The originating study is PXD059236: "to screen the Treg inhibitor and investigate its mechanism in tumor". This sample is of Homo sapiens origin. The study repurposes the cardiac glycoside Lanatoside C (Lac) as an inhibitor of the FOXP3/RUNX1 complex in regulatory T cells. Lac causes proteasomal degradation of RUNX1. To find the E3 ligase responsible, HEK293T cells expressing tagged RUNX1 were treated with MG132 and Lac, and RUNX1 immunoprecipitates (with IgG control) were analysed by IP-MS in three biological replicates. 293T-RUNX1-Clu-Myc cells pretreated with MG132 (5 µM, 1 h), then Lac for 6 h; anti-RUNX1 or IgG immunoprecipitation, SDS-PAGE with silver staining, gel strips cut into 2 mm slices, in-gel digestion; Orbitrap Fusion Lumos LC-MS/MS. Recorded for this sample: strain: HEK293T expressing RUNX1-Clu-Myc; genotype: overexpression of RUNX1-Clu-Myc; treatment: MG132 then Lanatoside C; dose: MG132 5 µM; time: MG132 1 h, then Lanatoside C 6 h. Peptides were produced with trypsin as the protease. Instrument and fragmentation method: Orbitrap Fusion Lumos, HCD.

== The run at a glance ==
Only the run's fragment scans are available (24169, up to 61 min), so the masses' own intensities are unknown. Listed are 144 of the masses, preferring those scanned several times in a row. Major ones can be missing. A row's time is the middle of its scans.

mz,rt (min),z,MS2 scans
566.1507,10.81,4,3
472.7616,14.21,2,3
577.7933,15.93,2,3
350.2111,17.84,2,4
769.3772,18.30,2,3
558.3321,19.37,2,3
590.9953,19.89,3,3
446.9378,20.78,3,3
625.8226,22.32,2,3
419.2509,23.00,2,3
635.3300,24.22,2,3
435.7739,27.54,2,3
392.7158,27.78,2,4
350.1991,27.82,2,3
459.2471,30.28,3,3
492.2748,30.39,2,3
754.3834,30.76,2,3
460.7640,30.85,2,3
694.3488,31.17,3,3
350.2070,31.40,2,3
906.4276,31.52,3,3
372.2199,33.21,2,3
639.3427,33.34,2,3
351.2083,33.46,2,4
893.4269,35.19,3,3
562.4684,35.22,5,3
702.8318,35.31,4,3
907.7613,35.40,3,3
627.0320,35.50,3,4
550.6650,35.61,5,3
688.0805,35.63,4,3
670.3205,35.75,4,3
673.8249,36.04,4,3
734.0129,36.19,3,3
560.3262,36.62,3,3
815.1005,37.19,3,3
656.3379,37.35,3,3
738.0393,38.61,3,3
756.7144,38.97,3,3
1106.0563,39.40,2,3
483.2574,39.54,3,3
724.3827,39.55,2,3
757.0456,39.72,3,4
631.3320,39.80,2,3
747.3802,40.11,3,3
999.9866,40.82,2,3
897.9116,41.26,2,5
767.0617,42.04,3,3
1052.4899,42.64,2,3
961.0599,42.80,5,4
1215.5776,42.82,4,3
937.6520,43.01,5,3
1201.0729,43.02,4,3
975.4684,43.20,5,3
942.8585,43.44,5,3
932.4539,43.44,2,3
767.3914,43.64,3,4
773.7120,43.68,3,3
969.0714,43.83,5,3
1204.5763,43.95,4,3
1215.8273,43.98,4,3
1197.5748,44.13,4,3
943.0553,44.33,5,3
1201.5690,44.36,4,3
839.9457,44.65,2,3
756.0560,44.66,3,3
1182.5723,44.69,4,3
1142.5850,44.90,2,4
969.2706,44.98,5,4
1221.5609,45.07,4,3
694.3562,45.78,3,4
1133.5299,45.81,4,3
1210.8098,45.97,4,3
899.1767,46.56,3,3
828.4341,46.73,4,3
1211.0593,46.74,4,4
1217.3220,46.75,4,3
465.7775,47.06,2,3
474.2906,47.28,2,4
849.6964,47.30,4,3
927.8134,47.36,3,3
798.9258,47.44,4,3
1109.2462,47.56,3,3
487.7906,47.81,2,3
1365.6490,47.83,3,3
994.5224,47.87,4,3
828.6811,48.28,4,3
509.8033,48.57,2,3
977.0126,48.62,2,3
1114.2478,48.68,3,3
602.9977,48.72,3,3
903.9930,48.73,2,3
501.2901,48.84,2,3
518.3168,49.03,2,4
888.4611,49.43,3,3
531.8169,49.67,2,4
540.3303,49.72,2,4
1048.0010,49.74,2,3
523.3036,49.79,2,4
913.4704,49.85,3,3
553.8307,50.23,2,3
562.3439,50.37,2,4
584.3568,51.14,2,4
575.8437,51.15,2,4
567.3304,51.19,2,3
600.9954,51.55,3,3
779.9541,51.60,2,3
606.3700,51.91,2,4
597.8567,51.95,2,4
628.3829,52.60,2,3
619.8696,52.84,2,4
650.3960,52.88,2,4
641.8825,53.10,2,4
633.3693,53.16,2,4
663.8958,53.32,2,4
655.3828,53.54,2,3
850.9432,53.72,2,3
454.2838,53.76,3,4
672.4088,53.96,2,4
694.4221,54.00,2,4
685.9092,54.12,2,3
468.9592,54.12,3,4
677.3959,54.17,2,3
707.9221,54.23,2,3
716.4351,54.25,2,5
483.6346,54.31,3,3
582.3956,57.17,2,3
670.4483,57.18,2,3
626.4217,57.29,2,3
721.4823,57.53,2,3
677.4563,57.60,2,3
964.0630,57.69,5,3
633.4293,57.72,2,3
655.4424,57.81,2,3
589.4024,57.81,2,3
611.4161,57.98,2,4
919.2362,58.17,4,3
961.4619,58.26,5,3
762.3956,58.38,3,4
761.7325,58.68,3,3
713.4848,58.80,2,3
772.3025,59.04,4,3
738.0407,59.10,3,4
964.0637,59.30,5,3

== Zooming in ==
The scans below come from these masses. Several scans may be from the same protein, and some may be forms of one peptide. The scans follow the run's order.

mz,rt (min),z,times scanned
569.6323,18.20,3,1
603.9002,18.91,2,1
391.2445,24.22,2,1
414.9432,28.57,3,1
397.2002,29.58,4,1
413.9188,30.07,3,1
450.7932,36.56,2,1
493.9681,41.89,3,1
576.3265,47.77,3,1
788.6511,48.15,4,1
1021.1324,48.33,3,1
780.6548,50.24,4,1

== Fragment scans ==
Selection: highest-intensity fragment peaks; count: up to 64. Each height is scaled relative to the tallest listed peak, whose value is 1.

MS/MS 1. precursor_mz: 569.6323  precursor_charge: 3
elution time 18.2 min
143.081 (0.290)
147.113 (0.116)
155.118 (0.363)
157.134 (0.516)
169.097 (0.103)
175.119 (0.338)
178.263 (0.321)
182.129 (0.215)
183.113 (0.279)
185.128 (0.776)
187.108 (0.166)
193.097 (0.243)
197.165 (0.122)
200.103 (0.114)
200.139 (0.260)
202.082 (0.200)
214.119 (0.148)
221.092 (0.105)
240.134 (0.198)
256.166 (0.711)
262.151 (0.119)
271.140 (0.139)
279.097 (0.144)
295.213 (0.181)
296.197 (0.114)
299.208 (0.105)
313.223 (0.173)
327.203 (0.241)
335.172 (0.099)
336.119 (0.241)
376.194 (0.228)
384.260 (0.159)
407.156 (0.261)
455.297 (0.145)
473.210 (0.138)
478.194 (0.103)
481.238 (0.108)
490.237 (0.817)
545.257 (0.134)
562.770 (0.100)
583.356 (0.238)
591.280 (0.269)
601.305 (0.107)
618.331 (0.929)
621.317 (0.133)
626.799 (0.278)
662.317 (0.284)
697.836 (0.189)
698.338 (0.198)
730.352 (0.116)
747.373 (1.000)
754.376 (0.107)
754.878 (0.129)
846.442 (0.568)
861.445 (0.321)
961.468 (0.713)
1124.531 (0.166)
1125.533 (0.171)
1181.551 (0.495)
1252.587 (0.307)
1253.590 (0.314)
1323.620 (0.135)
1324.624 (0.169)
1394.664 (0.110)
Fragment assignments: 143.081 = AA internal, 157.134 = AL-CO internal, 175.119 = y1+, 182.129 = b2-H2O+, 183.113 = b2-NH3+, 185.128 = AL internal, 193.097 = GY-CO internal, 200.103 = AAG internal, 200.139 = b2+, 202.082 = NS internal, 214.119 = AAA internal, 221.092 = GY internal, 256.166 = ALA internal, 262.151 = y2+, 271.140 = AAAG internal, 279.097 = YD internal, 295.213 = b3-H2O+, 296.197 = b3-NH3+, 313.223 = b3+, 327.203 = ALAA internal, 336.119 = GYD internal, 376.194 = y3+, 384.260 = b4+, 407.156 = AGYD internal, 455.297 = b5+, 473.210 = y4-NH3+, 481.238 = y8++, 490.237 = y4+, 562.770 = y9++, 583.356 = b7+, 591.280 = y10++, 601.305 = y5-NH3+, 618.331 = y5+, 626.799 = y11++, 662.317 = y12++, 697.836 = y13++, 698.338 = y13++ M+1, 730.352 = y6-NH3+, 747.373 = y6+, 754.376 = y14++, 754.878 = y14++ M+1, 846.442 = y7+, 861.445 = b9+, 961.468 = y8+, 1124.531 = y9+, 1125.533 = y9+ M+1, 1181.551 = y10+, 1252.587 = y11+, 1253.590 = y11+ M+1, 1323.620 = y12+, 1324.624 = y12+ M+1, 1394.664 = y13+
Putative IDs:
- KALAAAGYDVEKNNSR (prob. 0.99)
Protein: Histone H1.2 (H1-2, P16403) (or a close relative)

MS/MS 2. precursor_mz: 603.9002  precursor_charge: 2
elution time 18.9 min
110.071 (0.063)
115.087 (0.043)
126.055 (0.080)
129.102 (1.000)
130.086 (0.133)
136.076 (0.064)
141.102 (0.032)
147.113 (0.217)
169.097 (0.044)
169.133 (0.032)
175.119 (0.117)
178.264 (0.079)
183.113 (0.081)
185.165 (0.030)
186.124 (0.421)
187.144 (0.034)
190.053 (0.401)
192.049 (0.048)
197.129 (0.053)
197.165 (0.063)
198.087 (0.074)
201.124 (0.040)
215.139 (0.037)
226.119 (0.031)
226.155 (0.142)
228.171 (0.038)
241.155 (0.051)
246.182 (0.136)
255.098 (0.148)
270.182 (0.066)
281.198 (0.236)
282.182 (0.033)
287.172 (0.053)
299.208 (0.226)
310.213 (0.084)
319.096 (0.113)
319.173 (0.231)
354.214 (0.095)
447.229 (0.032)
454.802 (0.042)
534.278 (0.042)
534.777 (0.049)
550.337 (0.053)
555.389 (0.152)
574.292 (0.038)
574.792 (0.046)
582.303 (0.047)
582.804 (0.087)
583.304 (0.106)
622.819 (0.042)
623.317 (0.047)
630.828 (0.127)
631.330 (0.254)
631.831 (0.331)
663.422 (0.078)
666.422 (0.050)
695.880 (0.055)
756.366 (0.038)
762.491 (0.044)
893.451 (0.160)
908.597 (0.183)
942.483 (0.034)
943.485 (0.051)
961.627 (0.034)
Fragment assignments: 129.102 = y1-H2O+, 130.086 = y1-NH3+, 147.113 = y1+, 169.097 = b2-NH3+, 186.124 = b2+, 228.171 = y2-H2O+, 246.182 = y2+, 281.198 = b3-H2O+, 282.182 = b3-NH3+, 299.208 = b3+, 310.213 = PVI internal, 354.214 = PKQ internal, 454.802 = y8++, 550.337 = PKQPV internal, 555.389 = y5+, 663.422 = PKQPVI internal, 666.422 = y6-NH3+, 908.597 = y8+, 961.627 = b9+
Putative IDs:
- GKLPKQPVIVK (prob. 0.99)
Protein: Large ribosomal subunit protein uL15 (RPL27A, P46776)

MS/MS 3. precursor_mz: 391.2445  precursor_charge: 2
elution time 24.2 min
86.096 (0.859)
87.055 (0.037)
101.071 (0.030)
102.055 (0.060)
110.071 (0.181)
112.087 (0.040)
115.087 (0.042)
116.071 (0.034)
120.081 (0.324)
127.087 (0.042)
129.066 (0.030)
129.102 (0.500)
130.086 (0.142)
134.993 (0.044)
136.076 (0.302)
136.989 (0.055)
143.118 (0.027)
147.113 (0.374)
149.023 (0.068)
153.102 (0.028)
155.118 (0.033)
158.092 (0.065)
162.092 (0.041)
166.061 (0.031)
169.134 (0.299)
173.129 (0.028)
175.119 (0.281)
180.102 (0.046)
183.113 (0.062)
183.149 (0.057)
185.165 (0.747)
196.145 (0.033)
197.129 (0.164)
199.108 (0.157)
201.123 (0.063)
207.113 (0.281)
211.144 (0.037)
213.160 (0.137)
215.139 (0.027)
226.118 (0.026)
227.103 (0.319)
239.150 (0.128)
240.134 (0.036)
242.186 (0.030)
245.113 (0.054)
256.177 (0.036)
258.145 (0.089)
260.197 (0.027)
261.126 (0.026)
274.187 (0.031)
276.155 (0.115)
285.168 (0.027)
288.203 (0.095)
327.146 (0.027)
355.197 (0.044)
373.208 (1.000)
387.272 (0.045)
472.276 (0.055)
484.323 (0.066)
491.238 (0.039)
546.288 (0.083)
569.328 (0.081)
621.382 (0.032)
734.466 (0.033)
Fragment assignments: 86.096 = Imm-L/I, 129.102 = y1-H2O+, 130.086 = y1-NH3+, 147.113 = y1+, 185.165 = a2+, 213.160 = b2+, 242.186 = y2-H2O+, 260.197 = y2+, 285.168 = y5++, 472.276 = y4+, 569.328 = y5+
Putative IDs:
- VLPPDLK (prob. 0.80)
Protein: Succinate dehydrogenase assembly factor 3, mitochondrial (SDHAF3, Q9NRP4), if the peptide is right

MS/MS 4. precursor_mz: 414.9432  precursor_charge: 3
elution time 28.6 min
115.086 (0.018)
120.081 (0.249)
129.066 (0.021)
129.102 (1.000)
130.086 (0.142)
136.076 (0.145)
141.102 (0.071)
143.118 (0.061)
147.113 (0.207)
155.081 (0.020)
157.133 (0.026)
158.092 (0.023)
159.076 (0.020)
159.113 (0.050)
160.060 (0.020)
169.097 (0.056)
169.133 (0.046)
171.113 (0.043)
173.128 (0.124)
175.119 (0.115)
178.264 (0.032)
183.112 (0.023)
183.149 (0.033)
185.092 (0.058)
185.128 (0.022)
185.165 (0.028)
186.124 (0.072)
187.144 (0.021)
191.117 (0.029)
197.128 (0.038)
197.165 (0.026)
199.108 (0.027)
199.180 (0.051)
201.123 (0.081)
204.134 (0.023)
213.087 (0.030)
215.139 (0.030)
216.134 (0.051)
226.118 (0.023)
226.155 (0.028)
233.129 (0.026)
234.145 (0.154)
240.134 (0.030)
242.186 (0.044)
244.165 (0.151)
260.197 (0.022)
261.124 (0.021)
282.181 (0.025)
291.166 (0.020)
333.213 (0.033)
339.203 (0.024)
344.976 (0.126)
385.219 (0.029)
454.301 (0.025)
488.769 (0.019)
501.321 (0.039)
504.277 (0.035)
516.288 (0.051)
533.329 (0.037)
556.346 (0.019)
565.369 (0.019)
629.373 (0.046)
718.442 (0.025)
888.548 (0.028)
Fragment assignments: 129.102 = y1-H2O+, 130.086 = y1-NH3+, 147.113 = y1+, 169.133 = b3-H2O++, 215.139 = y4-NH3++, 216.134 = y2-H2O+, 234.145 = y2+, 242.186 = b2+, 333.213 = y3+, 501.321 = y9++, 533.329 = y5+, 565.369 = y10++, 718.442 = y6+, 888.548 = y8+
Putative IDs:
- IKLGLK[+57.0215]SLVSK (prob. 0.45)
- IKLGIK[+57.0215]SLVSK (prob. 0.45)
I/L variants: identical fragment masses.
Protein: Histone H1.2 (H1-2, P16403) (or a close relative)

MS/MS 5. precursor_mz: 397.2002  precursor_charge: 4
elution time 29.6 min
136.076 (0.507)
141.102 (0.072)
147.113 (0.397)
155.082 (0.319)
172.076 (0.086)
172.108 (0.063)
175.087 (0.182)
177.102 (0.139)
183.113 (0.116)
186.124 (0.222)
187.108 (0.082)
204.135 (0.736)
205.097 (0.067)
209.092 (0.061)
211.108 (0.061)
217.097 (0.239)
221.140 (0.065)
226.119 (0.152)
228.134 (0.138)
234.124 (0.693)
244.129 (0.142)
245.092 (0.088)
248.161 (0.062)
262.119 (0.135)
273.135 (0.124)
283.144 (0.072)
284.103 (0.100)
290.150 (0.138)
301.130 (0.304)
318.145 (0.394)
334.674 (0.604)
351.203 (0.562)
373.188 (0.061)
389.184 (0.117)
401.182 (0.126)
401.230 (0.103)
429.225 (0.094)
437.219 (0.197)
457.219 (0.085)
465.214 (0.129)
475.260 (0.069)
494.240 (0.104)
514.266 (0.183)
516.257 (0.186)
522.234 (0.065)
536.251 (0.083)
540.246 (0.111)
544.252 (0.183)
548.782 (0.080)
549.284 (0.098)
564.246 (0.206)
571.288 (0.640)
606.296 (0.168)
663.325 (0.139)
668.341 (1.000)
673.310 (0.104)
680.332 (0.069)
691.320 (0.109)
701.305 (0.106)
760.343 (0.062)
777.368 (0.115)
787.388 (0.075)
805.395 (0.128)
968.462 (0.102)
Fragment assignments: 136.076 = Imm-Y, 147.113 = y1+, 155.082 = PG internal, 177.102 = FG-CO internal, 186.124 = y2-H2O+, 187.108 = y2-NH3+, 204.135 = y2+, 205.097 = FG internal, 211.108 = b2-NH3+, 228.134 = b2+, 234.124 = NF-CO internal, 244.129 = DK internal, 262.119 = NF internal, 273.135 = YH-CO internal, 301.130 = YH internal, 318.145 = PGY internal, 334.674 = y6++, 351.203 = y3+, 429.225 = KYH internal, 465.214 = PGYF internal, 514.266 = y4+, 522.234 = PGYFG internal, 544.252 = DKYH internal, 548.782 = y9++, 549.284 = y9++ M+1, 571.288 = y5+, 606.296 = y10++, 668.341 = y6+, 805.395 = y7+, 968.462 = y8+
Putative IDs:
- INFDKYHPGYFGK (prob. 0.99)
Protein: Large ribosomal subunit protein uL15 (RPL27A, P46776)

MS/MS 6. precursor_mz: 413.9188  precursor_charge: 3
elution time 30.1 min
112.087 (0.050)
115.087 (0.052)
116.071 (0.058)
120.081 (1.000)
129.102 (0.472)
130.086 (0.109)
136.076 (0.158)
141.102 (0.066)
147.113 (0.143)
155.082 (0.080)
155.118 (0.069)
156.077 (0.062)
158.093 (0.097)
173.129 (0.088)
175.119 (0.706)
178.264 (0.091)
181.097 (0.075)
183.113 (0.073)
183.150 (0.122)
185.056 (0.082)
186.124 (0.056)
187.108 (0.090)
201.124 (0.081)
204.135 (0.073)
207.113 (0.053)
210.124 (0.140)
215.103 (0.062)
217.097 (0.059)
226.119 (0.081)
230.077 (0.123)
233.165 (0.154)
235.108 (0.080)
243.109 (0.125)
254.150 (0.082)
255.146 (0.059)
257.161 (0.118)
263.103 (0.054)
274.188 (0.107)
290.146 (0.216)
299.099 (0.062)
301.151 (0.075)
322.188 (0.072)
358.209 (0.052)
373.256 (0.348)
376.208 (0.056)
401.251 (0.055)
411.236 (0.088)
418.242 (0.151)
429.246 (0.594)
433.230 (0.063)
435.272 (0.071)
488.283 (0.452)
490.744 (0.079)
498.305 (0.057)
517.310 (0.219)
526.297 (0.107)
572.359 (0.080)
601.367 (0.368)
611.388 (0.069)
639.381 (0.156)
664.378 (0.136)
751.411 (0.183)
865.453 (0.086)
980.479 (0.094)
Fragment assignments: 112.087 = Imm-R-NH3, 158.093 = y1-NH3+, 175.119 = y1+, 257.161 = y2-NH3+, 274.188 = y2+, 301.151 = TGAA internal, 358.209 = b4+, 373.256 = y3+, 401.251 = a5+, 411.236 = b5-H2O+, 429.246 = b5+, 488.283 = y4+, 498.305 = a6+, 526.297 = b6+, 601.367 = y5+, 611.388 = a7+, 639.381 = b7+
Putative IDs:
- KTGAAPIIDVVR (prob. 0.99)
Protein: Large ribosomal subunit protein uL15 (RPL27A, P46776)

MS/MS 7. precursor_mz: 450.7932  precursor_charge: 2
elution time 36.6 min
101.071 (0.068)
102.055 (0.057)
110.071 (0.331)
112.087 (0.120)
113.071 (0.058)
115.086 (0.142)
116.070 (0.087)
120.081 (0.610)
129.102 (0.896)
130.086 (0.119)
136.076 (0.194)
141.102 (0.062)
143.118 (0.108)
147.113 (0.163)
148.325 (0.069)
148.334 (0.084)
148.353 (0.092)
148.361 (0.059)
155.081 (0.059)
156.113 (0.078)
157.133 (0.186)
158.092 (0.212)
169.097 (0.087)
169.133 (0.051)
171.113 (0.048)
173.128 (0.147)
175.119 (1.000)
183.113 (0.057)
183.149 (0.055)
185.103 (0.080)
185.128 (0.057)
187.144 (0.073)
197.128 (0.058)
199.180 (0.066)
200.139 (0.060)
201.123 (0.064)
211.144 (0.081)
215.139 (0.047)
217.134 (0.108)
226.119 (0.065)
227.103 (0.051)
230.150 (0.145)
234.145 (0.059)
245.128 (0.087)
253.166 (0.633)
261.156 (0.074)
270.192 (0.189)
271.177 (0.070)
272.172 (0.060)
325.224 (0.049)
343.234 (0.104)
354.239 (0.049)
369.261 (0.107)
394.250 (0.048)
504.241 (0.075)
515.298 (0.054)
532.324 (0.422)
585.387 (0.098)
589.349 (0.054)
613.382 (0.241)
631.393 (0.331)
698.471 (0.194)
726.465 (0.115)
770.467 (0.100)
Fragment assignments: 112.087 = Imm-R-NH3, 120.081 = Imm-F, 158.092 = y1-NH3+, 169.133 = VP-CO internal, 175.119 = y1+, 197.128 = VP internal, 217.134 = PF-CO internal, 245.128 = PF internal, 253.166 = b2-NH3+, 270.192 = b2+, 271.177 = y2-NH3+, 369.261 = b3+, 394.250 = y6++, 515.298 = y4-NH3+, 532.324 = y4+, 585.387 = a5+, 613.382 = b5+, 631.393 = y5+, 698.471 = a6+, 726.465 = b6+, 770.467 = y6-NH3+
Putative IDs:
- IRVPFLR (prob. 0.50)
- LRVPFIR (prob. 0.50)
I/L variants: identical fragment masses.
Protein: Ubiquinone biosynthesis O-methyltransferase, mitochondrial (COQ3, Q9NZJ6) (or a close relative)

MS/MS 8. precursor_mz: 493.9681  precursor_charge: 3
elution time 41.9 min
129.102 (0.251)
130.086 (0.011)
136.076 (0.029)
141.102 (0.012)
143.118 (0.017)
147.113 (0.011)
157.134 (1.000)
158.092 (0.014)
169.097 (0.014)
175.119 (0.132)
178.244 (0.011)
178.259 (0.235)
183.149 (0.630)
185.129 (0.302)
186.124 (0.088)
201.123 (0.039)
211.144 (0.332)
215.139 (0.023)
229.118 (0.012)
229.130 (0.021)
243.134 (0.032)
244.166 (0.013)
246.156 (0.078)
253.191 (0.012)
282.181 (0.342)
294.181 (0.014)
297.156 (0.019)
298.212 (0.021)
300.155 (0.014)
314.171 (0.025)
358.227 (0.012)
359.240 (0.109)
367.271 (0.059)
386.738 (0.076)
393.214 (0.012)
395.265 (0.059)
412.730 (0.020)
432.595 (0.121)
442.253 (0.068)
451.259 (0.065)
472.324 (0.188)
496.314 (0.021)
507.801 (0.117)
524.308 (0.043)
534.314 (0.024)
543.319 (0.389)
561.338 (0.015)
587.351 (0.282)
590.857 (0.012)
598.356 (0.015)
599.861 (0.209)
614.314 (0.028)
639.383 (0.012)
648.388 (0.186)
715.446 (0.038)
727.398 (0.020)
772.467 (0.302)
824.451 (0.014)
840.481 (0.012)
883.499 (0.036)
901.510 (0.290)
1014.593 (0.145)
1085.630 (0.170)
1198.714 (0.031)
Fragment assignments: 157.134 = a2+, 158.092 = y1-NH3+, 175.119 = y1+, 183.149 = IP-CO internal, 185.129 = b2+, 186.124 = GK internal, 201.123 = DL-CO internal, 211.144 = IP internal, 215.139 = LE-CO internal, 229.118 = DL internal, 229.130 = y2-NH3+, 243.134 = LE internal, 246.156 = y2+, 282.181 = b3+, 294.181 = y5++, 298.212 = LAL internal, 300.155 = LEG internal, 314.171 = ALE internal, 358.227 = y6++, 359.240 = y3+, 367.271 = a4+, 386.738 = y7++, 395.265 = b4+, 432.595 = y12+++, 442.253 = y8-H2O++, 451.259 = y8++, 472.324 = y4+, 507.801 = y9++, 524.308 = PLALE internal, 534.314 = y10-H2O++, 543.319 = y10++, 561.338 = b11++, 587.351 = y5+, 590.857 = y11-H2O++, 599.861 = y11++, 639.383 = y12-H2O++, 648.388 = y12++, 715.446 = y6+, 772.467 = y7+, 883.499 = y8-H2O+, 901.510 = y8+, 1014.593 = y9+, 1085.630 = y10+, 1198.714 = y11+
Putative IDs:
- AIPLALEGKDLLAR (prob. 0.99)
Protein: Probable ATP-dependent RNA helicase DDX56 (DDX56, Q9NY93)

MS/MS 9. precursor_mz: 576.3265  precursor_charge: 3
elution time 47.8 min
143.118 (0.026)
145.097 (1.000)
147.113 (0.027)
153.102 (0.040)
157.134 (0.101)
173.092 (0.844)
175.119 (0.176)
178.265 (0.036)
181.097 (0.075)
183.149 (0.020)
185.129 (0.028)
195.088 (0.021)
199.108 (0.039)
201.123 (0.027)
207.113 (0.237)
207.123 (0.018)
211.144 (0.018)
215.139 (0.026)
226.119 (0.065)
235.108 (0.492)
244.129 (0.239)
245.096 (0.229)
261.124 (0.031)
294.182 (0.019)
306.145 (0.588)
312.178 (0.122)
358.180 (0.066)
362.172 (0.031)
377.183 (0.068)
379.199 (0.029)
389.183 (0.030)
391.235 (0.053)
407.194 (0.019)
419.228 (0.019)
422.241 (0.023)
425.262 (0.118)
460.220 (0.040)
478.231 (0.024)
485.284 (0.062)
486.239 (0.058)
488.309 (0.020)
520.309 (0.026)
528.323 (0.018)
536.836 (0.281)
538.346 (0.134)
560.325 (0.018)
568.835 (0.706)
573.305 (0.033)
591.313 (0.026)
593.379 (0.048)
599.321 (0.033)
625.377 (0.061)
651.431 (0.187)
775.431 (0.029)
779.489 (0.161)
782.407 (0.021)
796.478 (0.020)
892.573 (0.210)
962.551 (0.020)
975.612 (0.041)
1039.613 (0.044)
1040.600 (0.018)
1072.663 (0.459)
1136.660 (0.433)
Fragment assignments: 145.097 = a2+, 157.134 = AI-CO internal, 173.092 = b2+, 175.119 = y1+, 183.149 = IP-CO internal, 185.129 = AI internal, 207.113 = AY-CO internal, 211.144 = IP internal, 226.119 = b3-H2O+, 235.108 = AY internal, 244.129 = b3+, 245.096 = PM[+15.9949] internal, 306.145 = AAY internal, 312.178 = y2+, 358.180 = IPM[+15.9949] internal, 377.183 = AAYA internal, 379.199 = a4+, 389.183 = b4-H2O+, 407.194 = b4+, 419.228 = AYAI internal, 425.262 = y3+, 460.220 = b5-H2O+, 478.231 = b5+, 486.239 = PM[+15.9949]LQ internal, 488.309 = y8-CH4SO++, 520.309 = y8++, 536.836 = y9-CH4SO++, 538.346 = y4+, 560.325 = y9-NH3++, 568.835 = y9++, 573.305 = b6-H2O+, 591.313 = b6+, 593.379 = y10-CH4SO++, 599.321 = PM[+15.9949]LQL internal, 625.377 = y10++, 651.431 = y5+, 779.489 = y6+, 892.573 = y7+, 975.612 = y8-CH4SO+, 1039.613 = y8+, 1072.663 = y9-CH4SO+, 1136.660 = y9+
Putative IDs:
- TAAYAIPM[+15.9949]LQLLLHR (prob. 0.99)
Protein: Probable ATP-dependent RNA helicase DDX56 (DDX56, Q9NY93)

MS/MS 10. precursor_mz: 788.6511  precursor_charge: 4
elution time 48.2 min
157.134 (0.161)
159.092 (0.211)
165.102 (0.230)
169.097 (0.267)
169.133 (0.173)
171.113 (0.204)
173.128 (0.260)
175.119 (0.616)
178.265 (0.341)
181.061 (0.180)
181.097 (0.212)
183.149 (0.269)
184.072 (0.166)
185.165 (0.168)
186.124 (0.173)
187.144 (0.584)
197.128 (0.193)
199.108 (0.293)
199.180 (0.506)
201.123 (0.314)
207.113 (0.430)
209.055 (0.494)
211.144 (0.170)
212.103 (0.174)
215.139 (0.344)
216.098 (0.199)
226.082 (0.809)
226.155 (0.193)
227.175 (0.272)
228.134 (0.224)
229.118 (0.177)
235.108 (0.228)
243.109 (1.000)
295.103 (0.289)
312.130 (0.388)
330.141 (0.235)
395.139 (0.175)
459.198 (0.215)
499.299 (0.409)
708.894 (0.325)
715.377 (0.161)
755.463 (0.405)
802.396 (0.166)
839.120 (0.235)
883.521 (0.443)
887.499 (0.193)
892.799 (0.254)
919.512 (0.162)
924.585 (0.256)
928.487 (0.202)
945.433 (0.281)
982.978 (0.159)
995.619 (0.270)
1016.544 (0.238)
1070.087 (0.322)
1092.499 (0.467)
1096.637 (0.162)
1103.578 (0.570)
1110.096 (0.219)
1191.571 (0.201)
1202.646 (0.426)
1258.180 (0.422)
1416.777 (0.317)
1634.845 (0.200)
Fragment assignments: 159.092 = Imm-W, 201.123 = y2-NH3+, 226.082 = b2-NH3+, 243.109 = b2+, 312.130 = b3-H2O+, 330.141 = b3+, 395.139 = SFC[+57.0215] internal, 459.198 = b4-H2O+, 708.894 = y13++, 839.120 = y22+++, 887.499 = y8+, 1016.544 = y9+, 1103.578 = y10+, 1202.646 = y11+, 1258.180 = y22++, 1416.777 = y13+, 1634.845 = y14+
Putative IDs:
- NQSFC[+57.0215]PTVNLDKLW[+31.9898]TLVSEQTRVNAAK (prob. 0.40)
Protein: Large ribosomal subunit protein uL15 (RPL27A, P46776), if the peptide is right

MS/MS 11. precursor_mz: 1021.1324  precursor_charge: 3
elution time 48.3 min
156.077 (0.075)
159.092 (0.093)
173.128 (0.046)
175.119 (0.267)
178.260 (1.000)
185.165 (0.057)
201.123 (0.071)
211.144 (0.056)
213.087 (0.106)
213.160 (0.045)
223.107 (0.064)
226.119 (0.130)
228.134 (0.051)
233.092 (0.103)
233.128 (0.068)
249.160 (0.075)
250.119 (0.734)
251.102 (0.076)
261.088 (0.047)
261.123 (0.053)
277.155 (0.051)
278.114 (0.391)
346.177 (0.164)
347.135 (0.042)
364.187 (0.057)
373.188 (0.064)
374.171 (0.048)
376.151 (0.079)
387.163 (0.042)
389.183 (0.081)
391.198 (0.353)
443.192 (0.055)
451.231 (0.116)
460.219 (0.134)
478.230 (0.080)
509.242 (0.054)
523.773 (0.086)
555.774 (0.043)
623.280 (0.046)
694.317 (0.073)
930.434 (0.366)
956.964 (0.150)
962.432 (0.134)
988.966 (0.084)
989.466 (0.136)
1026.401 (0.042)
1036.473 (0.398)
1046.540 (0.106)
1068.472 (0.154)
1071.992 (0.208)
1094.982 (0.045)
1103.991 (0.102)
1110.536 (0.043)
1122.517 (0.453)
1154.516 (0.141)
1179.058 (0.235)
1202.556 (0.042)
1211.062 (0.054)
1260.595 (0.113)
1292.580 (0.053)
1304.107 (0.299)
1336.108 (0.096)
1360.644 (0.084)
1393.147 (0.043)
Fragment assignments: 175.119 = y1+, 226.119 = y3++, 250.119 = a2+, 261.088 = b2-NH3+, 278.114 = b2+, 346.177 = YLS-H2O internal, 364.187 = YLS internal, 373.188 = b3-H2O+, 374.171 = b3-NH3+, 376.151 = PDY internal, 391.198 = b3+, 451.231 = y3+, 460.219 = b4-H2O+, 478.230 = b4+, 523.773 = y8-CH4SO++, 555.774 = y8++, 623.280 = b5-H2O+, 694.317 = y5+, 930.434 = y15-CH4SO++, 962.432 = y15++, 1036.473 = y17-CH4SO++, 1046.540 = y8-CH4SO+, 1068.472 = y17++, 1071.992 = y18-CH4SO++, 1094.982 = y18-H2O++, 1103.991 = y18++, 1110.536 = y8+, 1122.517 = y19-CH4SO++, 1154.516 = y19++, 1179.058 = y20-CH4SO++, 1211.062 = y20++, 1260.595 = y21-CH4SO++, 1292.580 = y21++, 1304.107 = y22-CH4SO++, 1336.108 = y22++
Putative IDs:
- NYLSYLTAPDYSAFETDIM[+15.9949]RNEFER (prob. 0.99)
Protein: Pre-mRNA-splicing factor SPF27 (BCAS2, O75934)

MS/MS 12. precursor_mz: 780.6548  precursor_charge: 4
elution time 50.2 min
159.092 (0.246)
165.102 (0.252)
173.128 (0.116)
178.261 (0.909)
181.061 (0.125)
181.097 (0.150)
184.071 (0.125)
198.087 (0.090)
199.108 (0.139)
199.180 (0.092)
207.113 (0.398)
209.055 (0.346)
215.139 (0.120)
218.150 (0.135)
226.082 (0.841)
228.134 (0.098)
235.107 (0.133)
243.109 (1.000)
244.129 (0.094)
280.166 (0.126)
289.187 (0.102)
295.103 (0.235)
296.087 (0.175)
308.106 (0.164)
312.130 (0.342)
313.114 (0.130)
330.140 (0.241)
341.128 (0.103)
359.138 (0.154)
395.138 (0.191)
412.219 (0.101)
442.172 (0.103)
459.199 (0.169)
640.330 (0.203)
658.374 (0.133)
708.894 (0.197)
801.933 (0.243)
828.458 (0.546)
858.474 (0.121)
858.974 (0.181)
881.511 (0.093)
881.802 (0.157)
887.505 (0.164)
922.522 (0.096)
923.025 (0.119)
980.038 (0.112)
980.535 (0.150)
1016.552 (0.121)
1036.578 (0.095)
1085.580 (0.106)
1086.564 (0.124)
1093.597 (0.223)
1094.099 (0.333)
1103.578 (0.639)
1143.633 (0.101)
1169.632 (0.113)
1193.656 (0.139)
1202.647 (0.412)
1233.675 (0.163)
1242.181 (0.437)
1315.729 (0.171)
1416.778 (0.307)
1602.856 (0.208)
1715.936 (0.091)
Fragment assignments: 159.092 = Imm-W, 181.097 = PT-H2O internal, 199.108 = PT internal, 207.113 = SF-CO internal, 215.139 = TL internal, 218.150 = y2+, 226.082 = b2-NH3+, 228.134 = NL internal, 235.107 = SF internal, 243.109 = b2+, 244.129 = DK internal, 289.187 = y3+, 308.106 = FC[+57.0215] internal, 312.130 = b3-H2O+, 313.114 = b3-NH3+, 330.140 = b3+, 341.128 = C[+57.0215]PT-H2O internal, 359.138 = C[+57.0215]PT internal, 395.138 = SFC[+57.0215] internal, 412.219 = PTVN internal, 459.199 = b4-H2O+, 640.330 = PTVNLD internal, 658.374 = y12++, 708.894 = y13++, 801.933 = y14++, 828.458 = y22+++, 858.474 = y15++, 858.974 = y15++ M+1, 881.802 = y23+++, 887.505 = y8+, 922.522 = y16++, 923.025 = y16++ M+1, 980.038 = y17++, 980.535 = y17++ M+1, 1016.552 = y9+, 1036.578 = y18++, 1093.597 = y19++, 1094.099 = y19++ M+1, 1103.578 = y10+, 1193.656 = y21++, 1202.647 = y11+, 1233.675 = y22-NH3++, 1242.181 = y22++, 1315.729 = y12+, 1416.778 = y13+, 1602.856 = y14+, 1715.936 = y15+
Putative IDs:
- NQSFC[+57.0215]PTVNLDKLWTLVSEQTRVNAAK (prob. 0.99)
Protein: Large ribosomal subunit protein uL15 (RPL27A, P46776)

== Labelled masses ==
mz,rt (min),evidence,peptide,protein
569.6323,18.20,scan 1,KALAAAGYDVEKNNSR,H1-2 (or a close relative)
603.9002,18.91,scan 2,GKLPKQPVIVK,RPL27A
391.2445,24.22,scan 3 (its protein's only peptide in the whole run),VLPPDLK (uncertain),"SDHAF3, if the peptide is right (rests on one peptide)"
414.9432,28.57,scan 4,IKLGLK[+57.0215]SLVSK (I or L uncertain),H1-2 (or a close relative)
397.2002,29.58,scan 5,INFDKYHPGYFGK,RPL27A
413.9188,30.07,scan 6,KTGAAPIIDVVR,RPL27A
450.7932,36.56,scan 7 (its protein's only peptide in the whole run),IRVPFLR (I or L uncertain),COQ3 (or a close relative) (rests on one peptide)
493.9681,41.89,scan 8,AIPLALEGKDLLAR,DDX56
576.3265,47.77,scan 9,TAAYAIPM[+15.9949]LQLLLHR,DDX56
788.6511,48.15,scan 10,NQSFC[+57.0215]PTVNLDKLW[+31.9898]TLVSEQTRVNAAK (only a guess),"RPL27A, if the peptide is right"
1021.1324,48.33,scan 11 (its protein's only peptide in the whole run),NYLSYLTAPDYSAFETDIM[+15.9949]RNEFER,BCAS2 (rests on one peptide)
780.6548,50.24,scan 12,NQSFC[+57.0215]PTVNLDKLWTLVSEQTRVNAAK,RPL27A

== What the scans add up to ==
- Scans 1 and 4: 2 peptides of Histone H1.2 (H1-2, P16403). These scans cover residues 64-90 of its 213 residues. Each could also come from a close relative.
- Scans 2, 5, 6 and 12: 4 peptides of Large ribosomal subunit protein uL15 (RPL27A, P46776). These scans cover residues 43-55, 66-92, 94-105 and 115-125 of its 148 residues. Scan 10 may belong here too.
- Scans 8 and 9: 2 peptides of Probable ATP-dependent RNA helicase DDX56 (DDX56, Q9NY93). These scans cover residues 37-50 and 58-72 of its 547 residues.